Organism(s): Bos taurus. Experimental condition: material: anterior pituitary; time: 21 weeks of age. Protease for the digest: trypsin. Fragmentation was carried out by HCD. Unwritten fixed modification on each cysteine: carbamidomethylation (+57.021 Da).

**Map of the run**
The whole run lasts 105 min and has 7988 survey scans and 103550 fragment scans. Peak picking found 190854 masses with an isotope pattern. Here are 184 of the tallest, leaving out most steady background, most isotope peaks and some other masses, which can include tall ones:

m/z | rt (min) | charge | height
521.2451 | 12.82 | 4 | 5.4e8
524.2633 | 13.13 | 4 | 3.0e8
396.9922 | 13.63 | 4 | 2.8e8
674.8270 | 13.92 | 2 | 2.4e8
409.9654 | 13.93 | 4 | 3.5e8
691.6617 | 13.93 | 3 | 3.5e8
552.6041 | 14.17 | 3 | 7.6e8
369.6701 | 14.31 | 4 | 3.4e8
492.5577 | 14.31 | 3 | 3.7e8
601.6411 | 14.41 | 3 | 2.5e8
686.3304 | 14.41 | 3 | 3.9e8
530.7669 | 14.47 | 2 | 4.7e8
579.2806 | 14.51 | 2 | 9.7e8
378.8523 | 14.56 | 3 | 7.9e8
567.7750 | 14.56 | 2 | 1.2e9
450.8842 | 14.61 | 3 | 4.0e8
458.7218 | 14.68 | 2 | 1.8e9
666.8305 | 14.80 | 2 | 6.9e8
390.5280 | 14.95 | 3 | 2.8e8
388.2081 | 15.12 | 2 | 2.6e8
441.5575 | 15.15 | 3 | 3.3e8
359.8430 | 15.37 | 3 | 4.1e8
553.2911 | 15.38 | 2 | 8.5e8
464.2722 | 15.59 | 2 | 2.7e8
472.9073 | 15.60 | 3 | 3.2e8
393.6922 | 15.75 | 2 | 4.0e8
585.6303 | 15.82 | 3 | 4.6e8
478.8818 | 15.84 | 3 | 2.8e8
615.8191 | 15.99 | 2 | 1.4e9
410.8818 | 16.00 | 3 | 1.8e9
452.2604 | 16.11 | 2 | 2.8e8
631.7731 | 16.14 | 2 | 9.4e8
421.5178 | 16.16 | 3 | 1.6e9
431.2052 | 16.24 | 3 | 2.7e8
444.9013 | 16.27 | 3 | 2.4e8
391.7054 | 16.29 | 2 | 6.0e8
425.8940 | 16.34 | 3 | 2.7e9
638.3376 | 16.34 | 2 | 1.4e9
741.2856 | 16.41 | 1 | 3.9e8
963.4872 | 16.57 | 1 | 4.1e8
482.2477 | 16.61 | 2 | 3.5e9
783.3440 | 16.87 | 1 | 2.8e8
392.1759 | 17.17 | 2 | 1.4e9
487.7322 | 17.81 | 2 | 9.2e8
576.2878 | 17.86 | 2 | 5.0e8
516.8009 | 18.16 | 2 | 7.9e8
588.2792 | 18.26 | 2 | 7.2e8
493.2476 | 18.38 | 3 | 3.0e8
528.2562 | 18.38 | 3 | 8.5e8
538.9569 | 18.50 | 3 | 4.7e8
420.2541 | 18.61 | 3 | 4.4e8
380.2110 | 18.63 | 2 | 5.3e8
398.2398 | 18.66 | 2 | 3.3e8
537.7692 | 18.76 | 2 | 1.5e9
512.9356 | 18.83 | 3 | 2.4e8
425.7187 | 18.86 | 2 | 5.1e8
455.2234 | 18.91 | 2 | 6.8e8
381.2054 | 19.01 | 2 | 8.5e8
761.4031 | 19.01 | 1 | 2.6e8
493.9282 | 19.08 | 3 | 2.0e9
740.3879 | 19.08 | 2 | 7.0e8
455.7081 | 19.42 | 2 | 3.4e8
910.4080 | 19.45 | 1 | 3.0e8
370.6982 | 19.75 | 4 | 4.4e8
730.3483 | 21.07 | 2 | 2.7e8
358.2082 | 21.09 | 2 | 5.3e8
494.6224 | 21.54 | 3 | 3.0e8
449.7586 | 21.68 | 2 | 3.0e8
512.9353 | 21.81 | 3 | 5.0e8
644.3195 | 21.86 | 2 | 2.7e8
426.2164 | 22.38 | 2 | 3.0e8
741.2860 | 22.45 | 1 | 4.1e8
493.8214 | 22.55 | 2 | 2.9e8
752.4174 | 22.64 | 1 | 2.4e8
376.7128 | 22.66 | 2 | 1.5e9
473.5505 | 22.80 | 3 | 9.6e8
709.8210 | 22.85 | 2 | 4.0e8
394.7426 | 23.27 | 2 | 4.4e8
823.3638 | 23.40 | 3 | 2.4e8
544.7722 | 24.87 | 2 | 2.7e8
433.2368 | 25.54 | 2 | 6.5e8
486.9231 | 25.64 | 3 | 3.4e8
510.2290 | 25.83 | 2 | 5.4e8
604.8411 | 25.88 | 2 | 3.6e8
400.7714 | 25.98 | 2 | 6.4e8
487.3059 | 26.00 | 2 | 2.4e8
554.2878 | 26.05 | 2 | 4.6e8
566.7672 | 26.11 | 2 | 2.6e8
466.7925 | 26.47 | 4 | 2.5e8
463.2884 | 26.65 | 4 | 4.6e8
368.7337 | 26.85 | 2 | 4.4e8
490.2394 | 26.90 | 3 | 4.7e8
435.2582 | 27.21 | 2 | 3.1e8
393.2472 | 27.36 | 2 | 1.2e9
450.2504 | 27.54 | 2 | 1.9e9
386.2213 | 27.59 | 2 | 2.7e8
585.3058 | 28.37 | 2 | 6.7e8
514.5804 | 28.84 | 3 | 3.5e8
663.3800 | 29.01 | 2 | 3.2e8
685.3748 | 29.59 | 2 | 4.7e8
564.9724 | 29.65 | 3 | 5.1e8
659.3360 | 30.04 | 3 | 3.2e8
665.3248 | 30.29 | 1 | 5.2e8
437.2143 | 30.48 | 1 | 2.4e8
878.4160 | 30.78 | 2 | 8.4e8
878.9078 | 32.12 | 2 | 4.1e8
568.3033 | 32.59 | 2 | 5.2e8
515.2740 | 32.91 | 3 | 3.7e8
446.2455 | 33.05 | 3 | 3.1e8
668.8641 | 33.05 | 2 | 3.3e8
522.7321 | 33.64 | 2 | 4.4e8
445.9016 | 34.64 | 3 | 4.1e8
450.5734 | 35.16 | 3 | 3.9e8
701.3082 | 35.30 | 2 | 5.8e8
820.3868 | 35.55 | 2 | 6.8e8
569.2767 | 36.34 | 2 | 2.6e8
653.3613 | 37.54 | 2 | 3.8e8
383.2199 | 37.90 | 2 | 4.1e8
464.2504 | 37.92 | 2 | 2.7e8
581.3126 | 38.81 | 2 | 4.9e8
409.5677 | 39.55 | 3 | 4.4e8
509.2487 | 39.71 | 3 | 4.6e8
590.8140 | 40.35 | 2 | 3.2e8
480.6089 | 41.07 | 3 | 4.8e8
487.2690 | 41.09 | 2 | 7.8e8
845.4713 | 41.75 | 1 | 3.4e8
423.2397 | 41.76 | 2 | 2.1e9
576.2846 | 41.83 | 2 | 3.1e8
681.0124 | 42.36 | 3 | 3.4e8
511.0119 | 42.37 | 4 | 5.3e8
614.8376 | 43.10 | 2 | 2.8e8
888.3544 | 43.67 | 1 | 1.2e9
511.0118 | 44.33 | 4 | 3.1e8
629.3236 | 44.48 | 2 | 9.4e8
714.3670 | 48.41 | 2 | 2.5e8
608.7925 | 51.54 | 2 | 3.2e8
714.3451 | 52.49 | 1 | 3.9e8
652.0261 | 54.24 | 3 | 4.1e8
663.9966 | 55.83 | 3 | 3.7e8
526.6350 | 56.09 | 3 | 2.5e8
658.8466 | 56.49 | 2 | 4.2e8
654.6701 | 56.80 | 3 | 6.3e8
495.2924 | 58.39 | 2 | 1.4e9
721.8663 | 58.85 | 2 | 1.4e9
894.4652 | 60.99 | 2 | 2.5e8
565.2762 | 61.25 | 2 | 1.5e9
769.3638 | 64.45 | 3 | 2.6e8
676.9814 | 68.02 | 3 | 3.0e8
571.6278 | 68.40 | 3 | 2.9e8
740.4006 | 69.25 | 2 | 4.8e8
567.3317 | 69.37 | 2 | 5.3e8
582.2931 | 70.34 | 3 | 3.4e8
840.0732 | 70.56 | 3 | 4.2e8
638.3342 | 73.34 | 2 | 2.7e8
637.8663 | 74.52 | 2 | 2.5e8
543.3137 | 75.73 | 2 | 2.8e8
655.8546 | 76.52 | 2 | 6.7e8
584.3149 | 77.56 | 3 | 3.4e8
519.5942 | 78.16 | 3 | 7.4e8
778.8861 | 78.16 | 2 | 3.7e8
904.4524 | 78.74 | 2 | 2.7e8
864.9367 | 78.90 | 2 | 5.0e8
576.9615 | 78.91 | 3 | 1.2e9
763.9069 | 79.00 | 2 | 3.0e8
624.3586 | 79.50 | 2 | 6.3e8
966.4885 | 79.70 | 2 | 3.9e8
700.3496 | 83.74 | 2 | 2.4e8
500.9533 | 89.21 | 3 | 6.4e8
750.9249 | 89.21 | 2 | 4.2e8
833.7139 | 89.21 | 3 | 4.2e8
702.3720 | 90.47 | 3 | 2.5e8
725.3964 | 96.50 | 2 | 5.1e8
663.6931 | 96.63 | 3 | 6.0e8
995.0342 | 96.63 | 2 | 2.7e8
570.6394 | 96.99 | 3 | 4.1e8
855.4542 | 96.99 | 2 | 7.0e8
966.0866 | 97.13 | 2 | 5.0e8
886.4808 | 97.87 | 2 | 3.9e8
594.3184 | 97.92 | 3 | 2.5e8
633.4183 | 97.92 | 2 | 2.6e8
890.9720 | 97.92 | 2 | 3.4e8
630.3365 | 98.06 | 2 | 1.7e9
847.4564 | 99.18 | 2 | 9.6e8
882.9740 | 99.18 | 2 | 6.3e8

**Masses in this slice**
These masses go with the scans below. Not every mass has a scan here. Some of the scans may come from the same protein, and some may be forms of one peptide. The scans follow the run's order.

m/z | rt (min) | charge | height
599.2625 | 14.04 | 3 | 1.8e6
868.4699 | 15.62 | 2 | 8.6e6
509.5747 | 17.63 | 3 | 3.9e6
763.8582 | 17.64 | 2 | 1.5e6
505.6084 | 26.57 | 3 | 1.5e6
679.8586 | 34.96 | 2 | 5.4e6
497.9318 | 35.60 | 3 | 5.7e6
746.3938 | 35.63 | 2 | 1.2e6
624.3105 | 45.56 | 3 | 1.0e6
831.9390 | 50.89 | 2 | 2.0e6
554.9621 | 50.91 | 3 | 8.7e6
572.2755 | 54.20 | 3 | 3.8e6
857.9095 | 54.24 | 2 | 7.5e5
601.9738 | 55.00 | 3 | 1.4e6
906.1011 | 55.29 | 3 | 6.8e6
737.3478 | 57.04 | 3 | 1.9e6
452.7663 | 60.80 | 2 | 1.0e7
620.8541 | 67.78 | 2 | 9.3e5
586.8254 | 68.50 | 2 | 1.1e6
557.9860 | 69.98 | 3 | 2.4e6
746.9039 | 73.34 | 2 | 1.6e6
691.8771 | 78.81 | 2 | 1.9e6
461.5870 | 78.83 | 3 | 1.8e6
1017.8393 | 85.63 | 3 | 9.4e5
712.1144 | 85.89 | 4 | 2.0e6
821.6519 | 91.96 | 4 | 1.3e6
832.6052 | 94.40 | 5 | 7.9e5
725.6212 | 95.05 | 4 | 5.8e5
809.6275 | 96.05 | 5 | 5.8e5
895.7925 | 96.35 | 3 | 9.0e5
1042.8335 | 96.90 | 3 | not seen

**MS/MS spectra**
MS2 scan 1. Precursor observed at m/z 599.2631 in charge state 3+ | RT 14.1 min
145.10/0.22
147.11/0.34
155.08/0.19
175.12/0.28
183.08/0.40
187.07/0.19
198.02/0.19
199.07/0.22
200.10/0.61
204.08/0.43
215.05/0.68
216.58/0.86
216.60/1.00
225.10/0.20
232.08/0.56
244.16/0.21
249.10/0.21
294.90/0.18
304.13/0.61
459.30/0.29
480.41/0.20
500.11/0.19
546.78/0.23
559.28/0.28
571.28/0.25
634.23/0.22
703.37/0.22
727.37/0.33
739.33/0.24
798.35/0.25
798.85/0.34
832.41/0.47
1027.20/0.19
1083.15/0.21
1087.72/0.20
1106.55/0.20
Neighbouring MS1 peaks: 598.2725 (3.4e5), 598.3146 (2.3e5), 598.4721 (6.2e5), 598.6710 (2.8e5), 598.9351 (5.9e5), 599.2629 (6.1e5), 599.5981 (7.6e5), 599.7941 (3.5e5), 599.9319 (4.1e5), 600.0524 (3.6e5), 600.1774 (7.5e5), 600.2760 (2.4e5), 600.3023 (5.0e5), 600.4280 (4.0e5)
Ions assigned:
ion	m/z
y1	147.11
y4	459.30
y6	703.37
y7	832.41
y13(2+)	739.33
b2	232.08
a2	204.08
Possible identities:
- ACSSDSQEVEEDGVRK (confidence 0.90)
Source protein: Receptor protein-tyrosine kinase (EGFR, A0A3Q1MHB0)

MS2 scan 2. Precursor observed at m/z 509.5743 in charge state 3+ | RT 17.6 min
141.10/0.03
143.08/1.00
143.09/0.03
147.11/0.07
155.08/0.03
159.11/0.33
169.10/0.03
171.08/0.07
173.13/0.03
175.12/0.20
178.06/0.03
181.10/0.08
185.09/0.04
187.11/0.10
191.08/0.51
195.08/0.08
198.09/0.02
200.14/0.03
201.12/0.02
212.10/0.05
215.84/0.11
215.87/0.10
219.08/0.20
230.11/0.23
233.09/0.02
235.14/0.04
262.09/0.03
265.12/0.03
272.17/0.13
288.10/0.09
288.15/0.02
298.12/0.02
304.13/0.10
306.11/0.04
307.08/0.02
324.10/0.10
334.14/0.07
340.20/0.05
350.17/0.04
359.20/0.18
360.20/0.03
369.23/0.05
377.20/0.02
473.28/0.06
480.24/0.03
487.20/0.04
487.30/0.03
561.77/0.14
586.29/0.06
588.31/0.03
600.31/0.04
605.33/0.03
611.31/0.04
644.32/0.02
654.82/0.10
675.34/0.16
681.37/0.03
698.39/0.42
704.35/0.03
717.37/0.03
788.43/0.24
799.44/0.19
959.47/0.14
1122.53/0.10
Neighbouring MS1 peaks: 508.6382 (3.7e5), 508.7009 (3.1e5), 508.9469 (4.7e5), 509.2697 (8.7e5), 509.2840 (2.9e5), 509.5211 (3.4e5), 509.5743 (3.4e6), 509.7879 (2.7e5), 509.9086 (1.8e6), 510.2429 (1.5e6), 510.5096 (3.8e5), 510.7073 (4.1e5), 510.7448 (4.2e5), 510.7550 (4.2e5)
Ions assigned:
ion	m/z
y1	175.12
y3	359.20
y4	487.30
y6	698.39
y7	799.44
y8	959.47
y8(2+)	480.24
y9	1122.53
y9(2+)	561.77
y11(2+)	654.82
b2	219.08
b3	306.11
y6-17	681.37
b3-18	288.10
a2	191.08
PNK internal	340.20
SVY internal	350.17
Possible identities:
- SMSVYCTPNKPSR (confidence 0.99)
Source protein: Calcium-transporting ATPase (ATP2A2, A0AAA9T933)

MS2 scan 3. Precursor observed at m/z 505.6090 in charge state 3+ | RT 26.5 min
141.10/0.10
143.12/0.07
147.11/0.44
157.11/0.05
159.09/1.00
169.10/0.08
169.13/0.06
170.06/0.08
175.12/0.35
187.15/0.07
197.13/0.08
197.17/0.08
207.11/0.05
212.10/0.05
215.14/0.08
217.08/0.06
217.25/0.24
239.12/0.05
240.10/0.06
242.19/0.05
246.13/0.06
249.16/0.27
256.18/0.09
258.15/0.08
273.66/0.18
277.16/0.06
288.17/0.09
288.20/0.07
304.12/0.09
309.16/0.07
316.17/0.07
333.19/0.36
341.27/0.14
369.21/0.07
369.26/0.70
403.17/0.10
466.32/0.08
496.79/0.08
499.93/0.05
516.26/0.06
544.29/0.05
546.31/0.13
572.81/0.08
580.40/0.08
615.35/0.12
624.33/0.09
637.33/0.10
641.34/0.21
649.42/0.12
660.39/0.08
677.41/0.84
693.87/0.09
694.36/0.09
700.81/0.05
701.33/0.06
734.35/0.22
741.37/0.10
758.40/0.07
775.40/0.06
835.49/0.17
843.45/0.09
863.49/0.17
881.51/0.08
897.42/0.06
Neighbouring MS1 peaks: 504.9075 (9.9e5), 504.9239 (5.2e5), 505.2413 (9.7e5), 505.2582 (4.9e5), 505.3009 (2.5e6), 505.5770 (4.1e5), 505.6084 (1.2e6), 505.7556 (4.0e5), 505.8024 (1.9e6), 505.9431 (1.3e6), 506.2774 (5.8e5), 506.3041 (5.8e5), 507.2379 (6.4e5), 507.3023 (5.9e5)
Ions assigned:
ion	m/z
y1	175.12
y5	546.31
y5(2+)	273.66
y7	758.40
y10(2+)	572.81
y11(2+)	637.33
y12(2+)	693.87
b2	242.19
y1-18	157.11
y7-17	741.37
precursor-17(3+)	499.93
Possible identities:
- KLECILPDGTGRR (confidence 0.90)
Source protein: Nidogen-2 (NID2, A7E306)

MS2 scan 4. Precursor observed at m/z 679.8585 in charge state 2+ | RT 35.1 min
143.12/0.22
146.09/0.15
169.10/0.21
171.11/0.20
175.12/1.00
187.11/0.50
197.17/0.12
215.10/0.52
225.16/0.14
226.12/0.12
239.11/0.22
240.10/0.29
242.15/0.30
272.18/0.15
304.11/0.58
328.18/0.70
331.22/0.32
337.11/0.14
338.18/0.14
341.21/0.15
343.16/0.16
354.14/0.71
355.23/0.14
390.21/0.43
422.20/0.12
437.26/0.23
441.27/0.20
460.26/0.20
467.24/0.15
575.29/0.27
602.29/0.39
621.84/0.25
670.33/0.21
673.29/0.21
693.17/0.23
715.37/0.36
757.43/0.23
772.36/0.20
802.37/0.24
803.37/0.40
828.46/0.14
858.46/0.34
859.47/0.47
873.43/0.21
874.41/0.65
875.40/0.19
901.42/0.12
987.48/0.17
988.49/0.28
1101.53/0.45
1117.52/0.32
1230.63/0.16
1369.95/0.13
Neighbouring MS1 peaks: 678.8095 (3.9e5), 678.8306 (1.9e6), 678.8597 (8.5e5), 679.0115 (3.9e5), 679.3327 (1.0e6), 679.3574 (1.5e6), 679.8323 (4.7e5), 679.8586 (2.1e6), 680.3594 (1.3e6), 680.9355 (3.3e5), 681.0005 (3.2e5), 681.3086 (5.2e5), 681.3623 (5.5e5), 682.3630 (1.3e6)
Relative to scan 3, the neutral mass is about 156.10 Da lighter. The peaks in common include that scan's y1. Shifted by that mass: scan 3's y5 to 390.21 (y4 here), y7 to 602.29 (y6 here).
Ions assigned:
ion	m/z
y1	175.12
y4	390.21
y6	602.29
y7	715.37
y8	828.46
y9	988.49
y10	1117.52
b6	757.43
b2-17	225.16
Possible identities:
- KLECILPDGTGR (confidence 0.99)
Source protein: Nidogen-2 (NID2, A7E306)

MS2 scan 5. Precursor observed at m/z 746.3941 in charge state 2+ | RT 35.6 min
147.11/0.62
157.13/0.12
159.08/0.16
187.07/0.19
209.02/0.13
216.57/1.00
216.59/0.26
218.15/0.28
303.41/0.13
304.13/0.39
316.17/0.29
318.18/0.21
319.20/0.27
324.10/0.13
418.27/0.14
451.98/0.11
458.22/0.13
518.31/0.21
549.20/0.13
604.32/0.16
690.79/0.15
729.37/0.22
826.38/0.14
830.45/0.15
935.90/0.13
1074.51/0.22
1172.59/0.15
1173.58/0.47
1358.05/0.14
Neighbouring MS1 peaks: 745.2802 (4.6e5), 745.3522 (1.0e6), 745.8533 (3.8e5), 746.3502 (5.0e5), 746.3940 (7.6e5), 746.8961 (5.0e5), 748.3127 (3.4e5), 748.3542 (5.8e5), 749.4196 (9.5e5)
Ions assigned:
ion	m/z
y1	147.11
y2	218.15
y3	319.20
y4	418.27
b7	830.45
b9	1074.51
b10	1173.58
Possible identities:
- IGIFRQDEDVTAK (confidence 0.90)
Source protein: Calcium-transporting ATPase (ATP2A2, A0AAA9T933)

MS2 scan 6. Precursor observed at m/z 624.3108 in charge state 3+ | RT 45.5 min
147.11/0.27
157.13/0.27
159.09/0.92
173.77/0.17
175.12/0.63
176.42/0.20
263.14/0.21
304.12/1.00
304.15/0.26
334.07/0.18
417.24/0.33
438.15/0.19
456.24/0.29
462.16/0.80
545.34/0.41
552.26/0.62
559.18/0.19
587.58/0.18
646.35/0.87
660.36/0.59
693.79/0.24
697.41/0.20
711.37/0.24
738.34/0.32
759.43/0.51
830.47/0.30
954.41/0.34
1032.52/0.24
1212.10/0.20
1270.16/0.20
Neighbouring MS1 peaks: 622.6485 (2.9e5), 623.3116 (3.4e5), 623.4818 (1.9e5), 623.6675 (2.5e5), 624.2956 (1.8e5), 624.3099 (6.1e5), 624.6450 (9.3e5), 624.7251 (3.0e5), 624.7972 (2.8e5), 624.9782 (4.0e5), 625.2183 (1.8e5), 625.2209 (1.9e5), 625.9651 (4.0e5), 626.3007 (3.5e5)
Ions assigned:
ion	m/z
y1	175.12
y3	417.24
y4	545.34
y5	660.36
y7	830.47
y9	1032.52
b4	552.26
b5	738.34
b7	954.41
immonium W	159.09
Possible identities:
- RTMYWTDSGLDKIER (confidence 0.99)
Source protein: Nidogen-2 (NID2, A7E306)

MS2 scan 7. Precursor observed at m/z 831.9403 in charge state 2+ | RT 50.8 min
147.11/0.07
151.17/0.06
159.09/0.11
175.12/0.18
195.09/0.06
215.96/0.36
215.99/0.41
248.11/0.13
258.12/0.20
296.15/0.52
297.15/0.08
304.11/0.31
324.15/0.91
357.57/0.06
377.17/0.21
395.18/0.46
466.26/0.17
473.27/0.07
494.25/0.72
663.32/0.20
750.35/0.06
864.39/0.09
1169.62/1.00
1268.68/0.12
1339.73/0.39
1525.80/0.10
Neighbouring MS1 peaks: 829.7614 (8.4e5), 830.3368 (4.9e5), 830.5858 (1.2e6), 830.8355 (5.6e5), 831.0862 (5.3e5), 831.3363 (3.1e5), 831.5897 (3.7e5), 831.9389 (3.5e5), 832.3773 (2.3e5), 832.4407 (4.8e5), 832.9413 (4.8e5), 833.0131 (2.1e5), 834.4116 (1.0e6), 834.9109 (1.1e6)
Ions assigned:
ion	m/z
y1	175.12
y10	1169.62
y11	1268.68
y12	1339.73
y13	1525.80
b2	324.15
b3	395.18
b4	494.25
b3-18	377.17
a2	296.15
a4	466.26
WA internal	258.12
immonium W	159.09
Possible identities:
- HWAVPVTQQLNVDR (confidence 0.90)
Source protein: Nidogen-2 (NID2, A7E306)

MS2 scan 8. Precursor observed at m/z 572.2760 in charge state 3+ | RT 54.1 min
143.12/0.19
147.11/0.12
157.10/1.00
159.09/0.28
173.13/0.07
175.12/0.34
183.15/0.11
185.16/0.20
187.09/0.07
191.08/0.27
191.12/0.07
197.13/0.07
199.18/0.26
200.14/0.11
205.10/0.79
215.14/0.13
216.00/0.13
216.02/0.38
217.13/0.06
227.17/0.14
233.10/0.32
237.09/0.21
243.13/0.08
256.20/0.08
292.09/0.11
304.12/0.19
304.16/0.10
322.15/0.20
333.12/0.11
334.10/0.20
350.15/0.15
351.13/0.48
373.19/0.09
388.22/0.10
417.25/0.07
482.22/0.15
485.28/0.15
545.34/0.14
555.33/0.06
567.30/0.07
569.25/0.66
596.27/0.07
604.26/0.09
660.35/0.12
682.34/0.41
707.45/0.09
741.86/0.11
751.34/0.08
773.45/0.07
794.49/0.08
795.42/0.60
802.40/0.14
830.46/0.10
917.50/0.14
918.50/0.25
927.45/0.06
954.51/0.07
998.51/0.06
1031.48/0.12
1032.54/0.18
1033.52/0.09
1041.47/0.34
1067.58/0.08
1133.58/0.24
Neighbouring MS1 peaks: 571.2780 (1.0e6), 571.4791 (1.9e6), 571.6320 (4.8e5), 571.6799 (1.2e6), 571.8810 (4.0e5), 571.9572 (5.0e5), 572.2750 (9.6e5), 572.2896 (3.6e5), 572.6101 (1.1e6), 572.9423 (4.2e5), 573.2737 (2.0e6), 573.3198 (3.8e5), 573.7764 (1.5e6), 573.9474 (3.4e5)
Relative to scan 6, this peptide measures about 156.10 Da lighter. Recurring here: that scan's y1, y3, y4, y7 and y9.
Ions assigned:
ion	m/z
y1	175.12
y2	304.16
y3	417.25
y4	545.34
y6	773.45
y7	830.46
y8	917.50
y9	1032.54
y10	1133.58
y10(2+)	567.30
y11(2+)	660.35
y12(2+)	741.86
b2	233.10
a2	205.10
immonium W	159.09
Possible identities:
- TMYWTDSGLDKIER (confidence 0.99)
Source protein: Nidogen-2 (NID2, A7E306)

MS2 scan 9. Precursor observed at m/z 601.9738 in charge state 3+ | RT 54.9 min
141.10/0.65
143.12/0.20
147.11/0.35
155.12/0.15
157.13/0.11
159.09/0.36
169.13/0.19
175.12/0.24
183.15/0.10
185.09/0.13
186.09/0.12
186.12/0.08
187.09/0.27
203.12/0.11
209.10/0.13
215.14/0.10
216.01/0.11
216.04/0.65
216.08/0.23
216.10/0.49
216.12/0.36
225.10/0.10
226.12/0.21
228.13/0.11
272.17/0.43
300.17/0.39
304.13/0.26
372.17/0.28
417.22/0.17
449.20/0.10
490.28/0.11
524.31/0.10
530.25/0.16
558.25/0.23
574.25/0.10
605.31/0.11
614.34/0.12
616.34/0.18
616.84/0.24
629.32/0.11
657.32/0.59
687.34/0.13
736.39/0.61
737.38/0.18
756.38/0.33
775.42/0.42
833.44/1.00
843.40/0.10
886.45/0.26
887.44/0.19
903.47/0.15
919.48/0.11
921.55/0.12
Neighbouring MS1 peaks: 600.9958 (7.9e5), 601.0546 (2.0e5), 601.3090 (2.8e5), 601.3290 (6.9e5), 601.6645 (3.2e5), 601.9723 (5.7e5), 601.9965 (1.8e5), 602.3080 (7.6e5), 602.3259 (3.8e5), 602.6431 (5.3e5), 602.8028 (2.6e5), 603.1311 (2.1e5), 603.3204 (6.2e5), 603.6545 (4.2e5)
Ions assigned:
ion	m/z
y1	147.11
y4	524.31
y6	736.39
y7	833.44
y7(2+)	417.22
b3	372.17
b4	558.25
b5	657.32
b6	756.38
b7	843.40
a4	530.25
a5	629.32
PPDTYL internal	687.34
immonium W	159.09
Possible identities:
- YAHWVVSQPPDTYLK (confidence 0.99)
Source protein: Transportin-1 (TNPO1, Q3SYU7)

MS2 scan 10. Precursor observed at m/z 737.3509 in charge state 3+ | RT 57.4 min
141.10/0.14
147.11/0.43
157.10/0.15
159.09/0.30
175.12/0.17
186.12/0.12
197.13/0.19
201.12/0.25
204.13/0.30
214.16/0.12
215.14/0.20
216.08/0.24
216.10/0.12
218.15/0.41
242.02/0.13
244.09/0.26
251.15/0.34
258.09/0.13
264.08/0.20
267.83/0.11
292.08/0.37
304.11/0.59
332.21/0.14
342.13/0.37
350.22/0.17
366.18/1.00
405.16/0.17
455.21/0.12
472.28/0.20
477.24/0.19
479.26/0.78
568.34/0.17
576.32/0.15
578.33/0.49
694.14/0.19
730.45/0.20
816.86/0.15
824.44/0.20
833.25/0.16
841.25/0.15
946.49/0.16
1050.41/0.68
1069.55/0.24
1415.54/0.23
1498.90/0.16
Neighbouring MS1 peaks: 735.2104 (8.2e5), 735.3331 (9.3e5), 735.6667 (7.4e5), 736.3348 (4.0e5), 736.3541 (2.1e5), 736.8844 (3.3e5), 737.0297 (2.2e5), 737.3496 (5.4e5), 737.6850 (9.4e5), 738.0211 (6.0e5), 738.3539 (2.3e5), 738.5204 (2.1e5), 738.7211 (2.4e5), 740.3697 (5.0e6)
Ions assigned:
ion	m/z
y1	147.11
y2	218.15
y8	1050.41
y13(2+)	816.86
b3	366.18
b4	479.26
b5	578.33
a2	201.12
PED internal	342.13
HLV internal	350.22
PEDI internal	455.21
immonium W	159.09
Possible identities:
- DIHLVPEDIKPCCNWDAK (confidence 0.90)
Source protein: Putative helicase MOV-10 (MOV10, Q0V8H6)

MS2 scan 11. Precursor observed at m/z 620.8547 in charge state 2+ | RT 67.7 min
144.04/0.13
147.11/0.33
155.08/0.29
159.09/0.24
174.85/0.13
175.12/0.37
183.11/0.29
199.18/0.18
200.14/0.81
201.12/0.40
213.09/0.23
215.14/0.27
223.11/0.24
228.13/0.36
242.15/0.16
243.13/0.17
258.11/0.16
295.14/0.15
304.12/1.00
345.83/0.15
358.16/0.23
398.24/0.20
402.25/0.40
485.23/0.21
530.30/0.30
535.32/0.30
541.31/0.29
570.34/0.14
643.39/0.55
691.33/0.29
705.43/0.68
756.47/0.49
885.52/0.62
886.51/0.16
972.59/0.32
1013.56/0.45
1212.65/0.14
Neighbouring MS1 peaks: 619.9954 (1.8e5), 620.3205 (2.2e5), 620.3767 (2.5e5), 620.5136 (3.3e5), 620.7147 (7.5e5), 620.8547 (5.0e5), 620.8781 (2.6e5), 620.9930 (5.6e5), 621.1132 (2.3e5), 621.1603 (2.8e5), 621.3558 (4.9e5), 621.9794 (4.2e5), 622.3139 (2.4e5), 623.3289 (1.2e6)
Ions assigned:
ion	m/z
y1	175.12
y4	402.25
y5	530.30
y6	643.39
y7	756.47
y8	885.52
y9	1013.56
b2	228.13
b4	485.23
a2	200.14
Possible identities:
- NLQEILQGAVR (confidence 0.99)
Source protein: Receptor protein-tyrosine kinase (EGFR, A0A3Q1MHB0)

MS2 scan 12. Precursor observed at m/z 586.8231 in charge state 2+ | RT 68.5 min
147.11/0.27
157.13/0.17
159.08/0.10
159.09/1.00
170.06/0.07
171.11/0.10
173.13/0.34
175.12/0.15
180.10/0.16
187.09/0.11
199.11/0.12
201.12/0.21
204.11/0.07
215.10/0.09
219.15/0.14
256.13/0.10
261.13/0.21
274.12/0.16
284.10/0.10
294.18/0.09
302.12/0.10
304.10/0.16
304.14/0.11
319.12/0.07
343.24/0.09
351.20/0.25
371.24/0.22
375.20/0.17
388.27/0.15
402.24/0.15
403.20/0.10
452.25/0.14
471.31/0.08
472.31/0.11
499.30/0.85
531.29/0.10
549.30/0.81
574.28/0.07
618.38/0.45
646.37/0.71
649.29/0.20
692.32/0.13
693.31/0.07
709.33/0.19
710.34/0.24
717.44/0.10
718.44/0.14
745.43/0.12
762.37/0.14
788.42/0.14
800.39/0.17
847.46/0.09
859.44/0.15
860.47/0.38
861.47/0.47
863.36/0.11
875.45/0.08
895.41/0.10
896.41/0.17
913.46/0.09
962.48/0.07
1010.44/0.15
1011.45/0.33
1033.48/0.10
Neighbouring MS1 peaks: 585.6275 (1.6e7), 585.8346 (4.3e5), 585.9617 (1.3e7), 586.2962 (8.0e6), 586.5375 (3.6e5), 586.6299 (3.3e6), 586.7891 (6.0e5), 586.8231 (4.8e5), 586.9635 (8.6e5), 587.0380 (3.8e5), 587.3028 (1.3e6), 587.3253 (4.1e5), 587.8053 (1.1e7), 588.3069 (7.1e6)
Ions assigned:
ion	m/z
y1	175.12
y4	574.28
y7	859.44
b2	201.12
a2	173.13
Possible identities:
- SLLATIFHDR (confidence 0.90)
Source protein: Putative helicase MOV-10 (MOV10, Q0V8H6)
Another precursor seems to contribute: RTIQFVDWCPTGFK (3+), giving y1 147.11, y2 294.18, y3 351.20, b3 371.24, y4 452.25, b4 499.30, y5 549.30, b5 646.37, y6 709.33, b6 745.43, b7 860.47, y7 895.41, y8 1010.44

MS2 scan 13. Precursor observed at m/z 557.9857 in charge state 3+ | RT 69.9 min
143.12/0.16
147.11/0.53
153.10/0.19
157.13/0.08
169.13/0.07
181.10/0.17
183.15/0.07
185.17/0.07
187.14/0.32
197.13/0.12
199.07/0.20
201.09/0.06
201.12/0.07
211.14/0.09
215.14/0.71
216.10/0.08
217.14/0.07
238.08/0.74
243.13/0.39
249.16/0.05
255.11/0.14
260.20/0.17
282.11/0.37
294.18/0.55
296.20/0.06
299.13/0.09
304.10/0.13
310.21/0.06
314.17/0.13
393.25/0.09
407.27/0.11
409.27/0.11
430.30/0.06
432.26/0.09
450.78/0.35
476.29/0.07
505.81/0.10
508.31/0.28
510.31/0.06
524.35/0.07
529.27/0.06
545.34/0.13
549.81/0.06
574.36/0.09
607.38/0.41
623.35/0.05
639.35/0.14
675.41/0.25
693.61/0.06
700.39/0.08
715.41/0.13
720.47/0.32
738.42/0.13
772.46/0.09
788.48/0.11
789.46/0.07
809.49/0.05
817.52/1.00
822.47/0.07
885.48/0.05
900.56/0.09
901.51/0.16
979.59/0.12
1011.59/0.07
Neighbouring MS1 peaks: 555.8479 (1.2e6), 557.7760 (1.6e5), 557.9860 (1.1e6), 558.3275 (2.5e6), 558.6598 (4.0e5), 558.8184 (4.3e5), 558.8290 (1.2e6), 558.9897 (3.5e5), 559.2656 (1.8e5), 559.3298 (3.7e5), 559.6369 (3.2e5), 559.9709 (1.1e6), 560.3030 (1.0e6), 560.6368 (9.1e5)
Ions assigned:
ion	m/z
y1	147.11
y2	260.20
y3(2+)	187.14
y4	430.30
y7	809.49
y9	979.59
y11(2+)	623.35
y13(2+)	715.41
b2	243.13
b3	314.17
a2	215.14
Possible identities:
- LEAIEHGLHELGLLK (confidence 0.99)
Source protein: a variant or close relative of Glutaminyl-peptide cyclotransferase (QPCT, Q28120)

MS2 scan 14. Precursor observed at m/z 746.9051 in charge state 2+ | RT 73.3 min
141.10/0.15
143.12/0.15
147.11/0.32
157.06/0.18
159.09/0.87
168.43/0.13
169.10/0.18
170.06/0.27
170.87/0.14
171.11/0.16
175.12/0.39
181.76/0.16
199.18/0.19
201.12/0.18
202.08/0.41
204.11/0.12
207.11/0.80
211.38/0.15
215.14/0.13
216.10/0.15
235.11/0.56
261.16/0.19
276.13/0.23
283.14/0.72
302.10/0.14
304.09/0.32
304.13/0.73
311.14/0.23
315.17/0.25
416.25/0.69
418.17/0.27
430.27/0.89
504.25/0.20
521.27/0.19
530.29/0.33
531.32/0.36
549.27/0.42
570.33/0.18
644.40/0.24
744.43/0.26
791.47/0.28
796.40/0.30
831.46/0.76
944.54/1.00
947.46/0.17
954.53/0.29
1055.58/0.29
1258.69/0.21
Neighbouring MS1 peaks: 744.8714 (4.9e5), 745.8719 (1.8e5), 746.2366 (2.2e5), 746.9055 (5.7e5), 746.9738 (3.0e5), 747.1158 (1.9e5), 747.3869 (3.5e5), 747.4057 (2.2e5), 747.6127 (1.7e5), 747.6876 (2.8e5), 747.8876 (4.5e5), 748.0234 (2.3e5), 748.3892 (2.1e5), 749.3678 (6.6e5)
Ions assigned:
ion	m/z
y1	147.11
y4	416.25
y5	530.29
y7	744.43
y8	831.46
y9	944.54
b2	235.11
b5	549.27
y2-17	201.12
b3-18	304.13
b4-18	418.17
a2	207.11
a5	521.27
SN internal	202.08
TL internal	215.14
SNI internal	315.17
Possible identities:
- SFSNIISTLNPTAK (confidence 0.99)
Source protein: Glutaminyl-peptide cyclotransferase (QPCT, Q28120)

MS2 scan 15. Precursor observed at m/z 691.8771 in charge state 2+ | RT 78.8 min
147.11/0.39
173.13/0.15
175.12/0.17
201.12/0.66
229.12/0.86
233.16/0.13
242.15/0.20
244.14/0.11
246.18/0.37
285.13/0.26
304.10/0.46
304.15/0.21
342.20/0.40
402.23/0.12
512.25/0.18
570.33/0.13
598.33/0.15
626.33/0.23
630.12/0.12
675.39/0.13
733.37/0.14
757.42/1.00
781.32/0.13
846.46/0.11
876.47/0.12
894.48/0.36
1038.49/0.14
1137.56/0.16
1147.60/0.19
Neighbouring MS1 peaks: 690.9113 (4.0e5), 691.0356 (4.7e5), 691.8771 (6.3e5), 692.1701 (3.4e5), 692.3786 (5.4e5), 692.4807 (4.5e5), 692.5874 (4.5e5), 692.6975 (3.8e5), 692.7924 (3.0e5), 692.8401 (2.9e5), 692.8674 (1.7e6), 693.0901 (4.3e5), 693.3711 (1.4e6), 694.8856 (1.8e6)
Ions assigned:
ion	m/z
y1	147.11
y2	246.18
y6	757.42
y7	894.48
b2	229.12
b3	342.20
b5	626.33
b8	1038.49
b9	1137.56
y7-18	876.47
a2	201.12
a5	598.33
FH internal	285.13
PEWV internal	512.25
Possible identities:
- DLLFHPEWVVK (confidence 0.99)
Source protein: a variant or close relative of Transportin-1 (TNPO1, Q3SYU7)

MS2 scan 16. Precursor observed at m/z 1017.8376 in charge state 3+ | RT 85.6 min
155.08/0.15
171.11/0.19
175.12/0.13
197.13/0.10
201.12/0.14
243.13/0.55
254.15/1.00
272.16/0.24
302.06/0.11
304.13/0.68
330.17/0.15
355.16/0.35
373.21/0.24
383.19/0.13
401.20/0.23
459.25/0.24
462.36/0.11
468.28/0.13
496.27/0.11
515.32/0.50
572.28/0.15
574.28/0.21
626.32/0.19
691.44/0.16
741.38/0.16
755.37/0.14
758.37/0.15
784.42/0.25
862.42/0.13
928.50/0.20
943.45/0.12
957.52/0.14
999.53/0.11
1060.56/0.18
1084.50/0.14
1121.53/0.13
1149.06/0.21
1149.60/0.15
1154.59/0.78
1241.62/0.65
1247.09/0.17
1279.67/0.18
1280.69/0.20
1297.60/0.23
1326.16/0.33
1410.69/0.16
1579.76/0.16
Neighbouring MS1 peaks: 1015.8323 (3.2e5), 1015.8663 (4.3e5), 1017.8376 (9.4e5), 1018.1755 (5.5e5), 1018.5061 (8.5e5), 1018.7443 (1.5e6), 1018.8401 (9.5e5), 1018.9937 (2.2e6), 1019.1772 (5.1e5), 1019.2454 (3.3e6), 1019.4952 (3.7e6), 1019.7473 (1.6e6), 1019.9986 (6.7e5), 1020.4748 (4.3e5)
Ions assigned:
ion	m/z
y1	175.12
y3	459.25
y4	574.28
y8	928.50
y10	1154.59
y11	1241.62
y25(2+)	1326.16
b3	272.16
b4	401.20
b7	626.32
b8	755.37
y6-17	741.38
b3-18	254.15
b4-18	383.19
a4	373.21
PG internal	155.08
GL internal	171.11
SL internal	201.12
LE internal	243.13
SLE internal	330.17
EPGA internal	355.16
PEM[Oxidation]VV internal	572.28
Possible identities:
- ASLEPGAEPEM[Oxidation]VVNSGLISPEGLAIDHFR (confidence 0.90)
Source protein: Nidogen-2 (NID2, A7E306)

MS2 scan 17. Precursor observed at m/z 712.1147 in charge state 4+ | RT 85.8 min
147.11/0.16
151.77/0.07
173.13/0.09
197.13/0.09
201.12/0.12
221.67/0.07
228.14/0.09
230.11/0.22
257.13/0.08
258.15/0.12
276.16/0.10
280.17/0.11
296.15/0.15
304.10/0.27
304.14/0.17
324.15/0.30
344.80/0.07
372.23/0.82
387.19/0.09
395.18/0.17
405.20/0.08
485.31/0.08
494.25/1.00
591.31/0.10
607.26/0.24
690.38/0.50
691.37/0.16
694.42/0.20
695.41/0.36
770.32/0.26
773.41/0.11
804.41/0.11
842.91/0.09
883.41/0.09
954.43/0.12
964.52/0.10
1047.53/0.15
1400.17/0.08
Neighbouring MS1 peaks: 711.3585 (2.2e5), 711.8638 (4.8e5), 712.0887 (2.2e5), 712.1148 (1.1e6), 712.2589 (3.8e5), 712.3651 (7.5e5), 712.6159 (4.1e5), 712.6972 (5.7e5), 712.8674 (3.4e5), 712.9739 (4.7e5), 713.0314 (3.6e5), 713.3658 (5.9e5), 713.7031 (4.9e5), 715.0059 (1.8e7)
Ions assigned:
ion	m/z
y1	147.11
y2	276.16
y3	405.20
y5	607.26
y6	770.32
y7	883.41
y8	954.43
y14(2+)	842.91
b2	324.15
b3	395.18
b4	494.25
b5	591.31
b5(2+)	296.15
b6	690.38
b9	1047.53
y2-18	258.15
y3-18	387.19
b7-18	773.41
VT-28 internal	173.13
VP internal	197.13
VT internal	201.12
LN internal	228.14
TQ internal	230.11
QQ internal	257.13
Possible identities:
- HWAVPVTQQLNVDRVFALYSDEEK via the M+1 peak (confidence 0.99)
Source protein: Nidogen-2 (NID2, A7E306)

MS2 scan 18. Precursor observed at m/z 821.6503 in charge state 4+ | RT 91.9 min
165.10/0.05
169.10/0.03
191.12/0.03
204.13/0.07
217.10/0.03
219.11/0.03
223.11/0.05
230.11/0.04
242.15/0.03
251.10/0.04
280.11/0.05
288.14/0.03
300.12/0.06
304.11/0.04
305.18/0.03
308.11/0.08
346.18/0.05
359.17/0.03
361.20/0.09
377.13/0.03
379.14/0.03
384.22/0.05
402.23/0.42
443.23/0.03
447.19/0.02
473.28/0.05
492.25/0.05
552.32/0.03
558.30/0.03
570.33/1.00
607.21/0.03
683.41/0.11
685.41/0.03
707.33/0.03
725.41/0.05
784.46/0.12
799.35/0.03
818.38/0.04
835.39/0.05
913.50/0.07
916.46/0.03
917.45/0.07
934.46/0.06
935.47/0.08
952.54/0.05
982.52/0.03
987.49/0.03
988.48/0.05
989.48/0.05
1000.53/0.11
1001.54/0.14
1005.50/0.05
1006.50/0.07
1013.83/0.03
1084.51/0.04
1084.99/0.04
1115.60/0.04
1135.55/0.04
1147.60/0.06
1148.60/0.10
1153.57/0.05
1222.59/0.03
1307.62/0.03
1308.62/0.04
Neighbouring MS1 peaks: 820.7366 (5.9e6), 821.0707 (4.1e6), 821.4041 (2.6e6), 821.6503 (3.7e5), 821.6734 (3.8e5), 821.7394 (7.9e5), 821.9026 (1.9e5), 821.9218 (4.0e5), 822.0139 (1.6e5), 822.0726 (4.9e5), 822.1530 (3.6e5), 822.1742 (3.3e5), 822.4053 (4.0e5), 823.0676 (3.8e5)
Ions assigned: none made
Possible identities: not identified

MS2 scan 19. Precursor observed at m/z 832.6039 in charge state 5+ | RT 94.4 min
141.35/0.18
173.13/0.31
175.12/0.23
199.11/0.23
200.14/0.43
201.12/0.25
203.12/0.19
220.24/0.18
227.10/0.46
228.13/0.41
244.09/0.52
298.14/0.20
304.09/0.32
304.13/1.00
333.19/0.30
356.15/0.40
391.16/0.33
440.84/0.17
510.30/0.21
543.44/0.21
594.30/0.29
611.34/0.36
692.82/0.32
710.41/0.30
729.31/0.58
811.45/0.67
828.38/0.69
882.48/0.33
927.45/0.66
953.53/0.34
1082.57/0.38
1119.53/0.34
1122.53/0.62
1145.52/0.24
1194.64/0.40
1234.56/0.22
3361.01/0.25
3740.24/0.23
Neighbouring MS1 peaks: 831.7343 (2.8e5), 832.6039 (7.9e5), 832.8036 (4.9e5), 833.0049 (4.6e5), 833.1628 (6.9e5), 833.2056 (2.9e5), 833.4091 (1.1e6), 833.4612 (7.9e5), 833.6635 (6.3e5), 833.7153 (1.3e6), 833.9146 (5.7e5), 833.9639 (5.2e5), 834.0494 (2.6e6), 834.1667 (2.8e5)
Ions assigned:
ion	m/z
y4	510.30
y5	611.34
y6	710.41
y7	811.45
y8	882.48
y9	953.53
y10	1082.57
b2	244.09
b3	391.16
y5-17	594.30
b16-17(2+)	927.45
PEE internal	356.15
Possible identities:
- QDFPIIFHGVMGKDEREGNSPSFFNPEEAATVTSYLK via the M+1 peak (confidence 0.85)
Source protein: Putative helicase MOV-10 (MOV10, Q0V8H6)

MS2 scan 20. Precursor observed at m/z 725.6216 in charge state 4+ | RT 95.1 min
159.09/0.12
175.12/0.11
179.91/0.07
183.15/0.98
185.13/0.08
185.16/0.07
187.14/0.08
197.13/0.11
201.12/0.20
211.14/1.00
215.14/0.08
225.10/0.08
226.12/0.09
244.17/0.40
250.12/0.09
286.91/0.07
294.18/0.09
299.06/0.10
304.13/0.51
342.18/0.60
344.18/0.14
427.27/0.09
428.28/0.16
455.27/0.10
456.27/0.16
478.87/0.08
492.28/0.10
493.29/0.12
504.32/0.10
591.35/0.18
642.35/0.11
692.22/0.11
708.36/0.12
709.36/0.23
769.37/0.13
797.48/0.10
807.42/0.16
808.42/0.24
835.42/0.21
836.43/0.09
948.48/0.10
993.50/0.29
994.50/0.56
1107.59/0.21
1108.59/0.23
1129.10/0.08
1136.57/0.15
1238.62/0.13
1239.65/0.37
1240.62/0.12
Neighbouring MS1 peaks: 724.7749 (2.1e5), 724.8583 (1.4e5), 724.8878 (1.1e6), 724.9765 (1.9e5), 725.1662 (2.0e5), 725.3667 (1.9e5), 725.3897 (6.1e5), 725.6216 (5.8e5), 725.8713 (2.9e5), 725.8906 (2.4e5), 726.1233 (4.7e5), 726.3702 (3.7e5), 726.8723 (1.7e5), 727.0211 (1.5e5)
Ions assigned:
ion	m/z
y2	294.18
y4	504.32
y5	591.35
y7	835.42
y10	1136.57
b12(2+)	769.37
immonium W	159.09
Possible identities:
- WDYHTTHINQLQLLSTIDESPIFK (confidence 0.90)
Source protein: D-glucuronyl C5-epimerase (GLCE, O18756)

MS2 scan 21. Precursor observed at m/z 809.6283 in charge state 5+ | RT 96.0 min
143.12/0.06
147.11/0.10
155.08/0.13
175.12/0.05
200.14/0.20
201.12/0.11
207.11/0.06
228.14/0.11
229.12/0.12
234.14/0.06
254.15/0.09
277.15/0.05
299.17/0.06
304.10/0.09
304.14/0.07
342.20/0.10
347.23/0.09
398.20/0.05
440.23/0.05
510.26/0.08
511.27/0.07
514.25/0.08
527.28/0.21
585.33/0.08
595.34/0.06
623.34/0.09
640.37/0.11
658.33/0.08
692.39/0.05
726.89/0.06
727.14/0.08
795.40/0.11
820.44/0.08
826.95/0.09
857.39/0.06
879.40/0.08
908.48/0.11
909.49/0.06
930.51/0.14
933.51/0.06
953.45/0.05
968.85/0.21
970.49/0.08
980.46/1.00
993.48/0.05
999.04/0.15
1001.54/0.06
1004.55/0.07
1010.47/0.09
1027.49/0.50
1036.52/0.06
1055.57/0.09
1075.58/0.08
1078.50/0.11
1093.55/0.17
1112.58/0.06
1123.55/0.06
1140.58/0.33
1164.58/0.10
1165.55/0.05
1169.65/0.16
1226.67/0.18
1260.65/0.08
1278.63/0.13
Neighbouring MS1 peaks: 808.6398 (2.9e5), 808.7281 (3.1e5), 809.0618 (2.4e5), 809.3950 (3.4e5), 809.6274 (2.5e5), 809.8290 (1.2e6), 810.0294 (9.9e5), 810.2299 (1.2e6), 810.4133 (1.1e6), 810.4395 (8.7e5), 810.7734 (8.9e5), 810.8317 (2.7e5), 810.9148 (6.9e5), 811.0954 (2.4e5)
Ions assigned:
ion	m/z
y1	147.11
y2	234.14
y3	347.23
y16(2+)	826.95
y20(2+)	999.04
y21(2+)	1055.57
y28(3+)	968.85
b2	228.14
b7	857.39
b9	1027.49
b9(2+)	514.25
b10	1140.58
b8-17	953.45
b9-17	1010.47
b10-17	1123.55
a2	200.14
a10	1112.58
PGV internal	254.15
PGVW internal	440.23
PGVWA internal	511.27
PGVWAF internal	658.33
Possible identities:
- NLYQHSNLGIPGVWAFHIGSISPLDNVRPATIGGDLSK (confidence 0.90)
Source protein: a variant or close relative of Nidogen-2 (NID2, A7E306)
Another precursor seems to contribute: DLLNALPNMFTNTR (2+), giving y1 175.12, b2 229.12, b3 342.20, b5 527.28, b6 640.37, y8 980.46, y9 1093.55, y10 1164.58, y11 1278.63

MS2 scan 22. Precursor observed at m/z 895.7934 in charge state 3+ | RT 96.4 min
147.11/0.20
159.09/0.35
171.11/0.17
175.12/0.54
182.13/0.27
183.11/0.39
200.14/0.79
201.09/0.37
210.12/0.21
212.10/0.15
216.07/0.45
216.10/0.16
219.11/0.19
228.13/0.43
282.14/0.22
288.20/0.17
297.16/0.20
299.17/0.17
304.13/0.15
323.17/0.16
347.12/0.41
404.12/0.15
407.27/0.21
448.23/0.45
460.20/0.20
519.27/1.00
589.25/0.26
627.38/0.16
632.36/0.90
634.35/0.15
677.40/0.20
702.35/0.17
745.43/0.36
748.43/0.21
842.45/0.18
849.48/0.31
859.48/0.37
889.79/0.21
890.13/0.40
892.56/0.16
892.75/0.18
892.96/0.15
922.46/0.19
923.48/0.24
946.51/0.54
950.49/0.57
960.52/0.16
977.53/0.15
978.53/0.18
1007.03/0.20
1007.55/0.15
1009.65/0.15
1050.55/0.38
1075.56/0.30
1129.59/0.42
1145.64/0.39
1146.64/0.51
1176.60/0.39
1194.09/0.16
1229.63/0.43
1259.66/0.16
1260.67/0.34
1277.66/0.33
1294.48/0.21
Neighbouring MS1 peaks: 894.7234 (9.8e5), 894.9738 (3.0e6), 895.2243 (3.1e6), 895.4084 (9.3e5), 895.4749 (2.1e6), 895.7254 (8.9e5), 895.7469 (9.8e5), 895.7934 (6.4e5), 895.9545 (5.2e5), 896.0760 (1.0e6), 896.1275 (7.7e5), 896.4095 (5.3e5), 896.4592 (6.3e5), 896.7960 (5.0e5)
Ions assigned:
ion	m/z
y1	175.12
y8	1009.65
y13(2+)	842.45
y15(2+)	950.49
y16(2+)	1007.03
y17(2+)	1050.55
y19(2+)	1129.59
y20(2+)	1194.09
y21(2+)	1229.63
b2	228.13
b3	299.17
b2-18	210.12
b3-17	282.14
a2	200.14
precursor-18(3+)	889.79
precursor-17(3+)	890.13
immonium W	159.09
Possible identities:
- QVAEGTSISEMWQNDLRPLLIER (confidence 0.90)
Source protein: Glutaminyl-peptide cyclotransferase (QPCT, Q28120)
Another precursor seems to contribute: FAAEEFKVPAATSAIITNDGIGINPAQTAGNVFLK (4+), giving y1 147.11, b2 219.11, y3 407.27, y6 677.40, y7 748.43, y8 849.48, b8 922.46, y11 1145.64

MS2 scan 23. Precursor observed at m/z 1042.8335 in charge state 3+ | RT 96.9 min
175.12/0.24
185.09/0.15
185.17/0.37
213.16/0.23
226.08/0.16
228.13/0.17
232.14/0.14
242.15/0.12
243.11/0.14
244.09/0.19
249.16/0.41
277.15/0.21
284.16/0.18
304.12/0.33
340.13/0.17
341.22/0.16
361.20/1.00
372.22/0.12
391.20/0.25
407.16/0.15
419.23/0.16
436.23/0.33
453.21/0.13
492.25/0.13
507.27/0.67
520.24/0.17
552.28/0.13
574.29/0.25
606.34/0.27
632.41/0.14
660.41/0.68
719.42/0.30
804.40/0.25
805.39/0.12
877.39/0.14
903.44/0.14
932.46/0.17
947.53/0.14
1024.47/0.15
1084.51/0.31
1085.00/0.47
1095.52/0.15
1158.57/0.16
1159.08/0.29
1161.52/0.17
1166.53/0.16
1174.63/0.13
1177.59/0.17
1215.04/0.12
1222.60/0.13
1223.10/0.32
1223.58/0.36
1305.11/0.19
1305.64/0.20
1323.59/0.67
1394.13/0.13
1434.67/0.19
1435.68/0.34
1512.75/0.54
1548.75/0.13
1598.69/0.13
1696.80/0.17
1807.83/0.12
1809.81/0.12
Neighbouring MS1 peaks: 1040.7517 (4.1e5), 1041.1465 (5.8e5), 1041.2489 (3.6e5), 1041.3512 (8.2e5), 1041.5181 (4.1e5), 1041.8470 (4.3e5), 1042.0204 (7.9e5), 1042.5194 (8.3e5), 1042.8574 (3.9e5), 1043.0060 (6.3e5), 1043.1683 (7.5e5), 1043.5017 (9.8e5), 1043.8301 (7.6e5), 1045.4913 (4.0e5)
Ions assigned:
ion	m/z
y1	175.12
y2	361.20
y6	877.39
y7	1024.47
y8	1161.52
y14	1809.81
y17(2+)	1084.51
b2	213.16
b3	341.22
b5-17	552.28
a2	185.17
Possible identities:
- VIQNNLNYPFNIVSYADHFYHTDWR (confidence 0.90)
Source protein: Nidogen-2 (NID2, A7E306)

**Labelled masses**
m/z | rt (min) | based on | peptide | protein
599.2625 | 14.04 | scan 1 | ACSSDSQEVEEDGVRK | EGFR
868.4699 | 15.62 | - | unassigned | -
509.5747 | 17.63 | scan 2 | SMSVYCTPNKPSR | ATP2A2
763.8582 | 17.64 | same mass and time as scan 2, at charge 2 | SMSVYCTPNKPSR | ATP2A2
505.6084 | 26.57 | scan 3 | KLECILPDGTGRR | NID2
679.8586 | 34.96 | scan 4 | KLECILPDGTGR | NID2
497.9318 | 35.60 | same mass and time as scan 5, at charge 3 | IGIFRQDEDVTAK | ATP2A2
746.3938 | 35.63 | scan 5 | IGIFRQDEDVTAK | ATP2A2
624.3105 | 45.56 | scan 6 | RTMYWTDSGLDKIER | NID2
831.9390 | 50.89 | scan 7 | HWAVPVTQQLNVDR | NID2
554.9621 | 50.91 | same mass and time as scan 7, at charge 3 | HWAVPVTQQLNVDR | NID2
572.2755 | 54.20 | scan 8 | TMYWTDSGLDKIER | NID2
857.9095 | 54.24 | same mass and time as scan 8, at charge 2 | TMYWTDSGLDKIER | NID2
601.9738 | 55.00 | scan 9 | YAHWVVSQPPDTYLK | TNPO1
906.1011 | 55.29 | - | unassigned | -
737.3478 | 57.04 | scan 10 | DIHLVPEDIKPCCNWDAK | MOV10
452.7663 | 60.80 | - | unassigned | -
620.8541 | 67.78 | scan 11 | NLQEILQGAVR | EGFR
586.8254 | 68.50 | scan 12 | SLLATIFHDR | MOV10
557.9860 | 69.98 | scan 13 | LEAIEHGLHELGLLK | a variant or close relative of QPCT
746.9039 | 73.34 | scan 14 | SFSNIISTLNPTAK | QPCT
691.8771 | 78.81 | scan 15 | DLLFHPEWVVK | a variant or close relative of TNPO1
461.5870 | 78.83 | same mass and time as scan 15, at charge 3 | DLLFHPEWVVK | a variant or close relative of TNPO1
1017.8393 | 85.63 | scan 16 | ASLEPGAEPEM[Oxidation]VVNSGLISPEGLAIDHFR | NID2
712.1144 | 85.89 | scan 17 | HWAVPVTQQLNVDRVFALYSDEEK via the M+1 peak | NID2
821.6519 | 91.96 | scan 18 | unassigned | -
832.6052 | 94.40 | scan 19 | QDFPIIFHGVMGKDEREGNSPSFFNPEEAATVTSYLK via the M+1 peak | MOV10
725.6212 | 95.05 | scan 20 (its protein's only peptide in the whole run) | WDYHTTHINQLQLLSTIDESPIFK | GLCE (rests on one peptide)
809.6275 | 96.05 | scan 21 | NLYQHSNLGIPGVWAFHIGSISPLDNVRPATIGGDLSK | a variant or close relative of NID2
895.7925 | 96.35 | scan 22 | QVAEGTSISEMWQNDLRPLLIER | QPCT
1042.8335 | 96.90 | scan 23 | VIQNNLNYPFNIVSYADHFYHTDWR | NID2

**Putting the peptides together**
- Scans 1 and 11: 2 peptides of Receptor protein-tyrosine kinase (EGFR, A0A3Q1MHB0). These scans cover residues 139-149 and 310-325 of its 1209 residues.
- Scans 2 and 5: 2 peptides of Calcium-transporting ATPase (ATP2A2, A0AAA9T933). These scans cover residues 493-505 and 638-650 of its 1042 residues.
- Scans 3, 4, 6, 7, 8, 16, 17, 21 and 23: 9 peptides of Nidogen-2 (NID2, A7E306) or of its close relatives.
- Scans 9 and 15: 2 peptides of Transportin-1 (TNPO1, Q3SYU7) or of its close relatives.
- Scans 10, 12 and 19: 3 peptides of Putative helicase MOV-10 (MOV10, Q0V8H6). These scans cover residues 105-114, 584-601 and 772-808 of its 1003 residues.
- Scans 13, 14 and 22: 3 peptides of Glutaminyl-peptide cyclotransferase (QPCT, Q28120) or of its close relatives.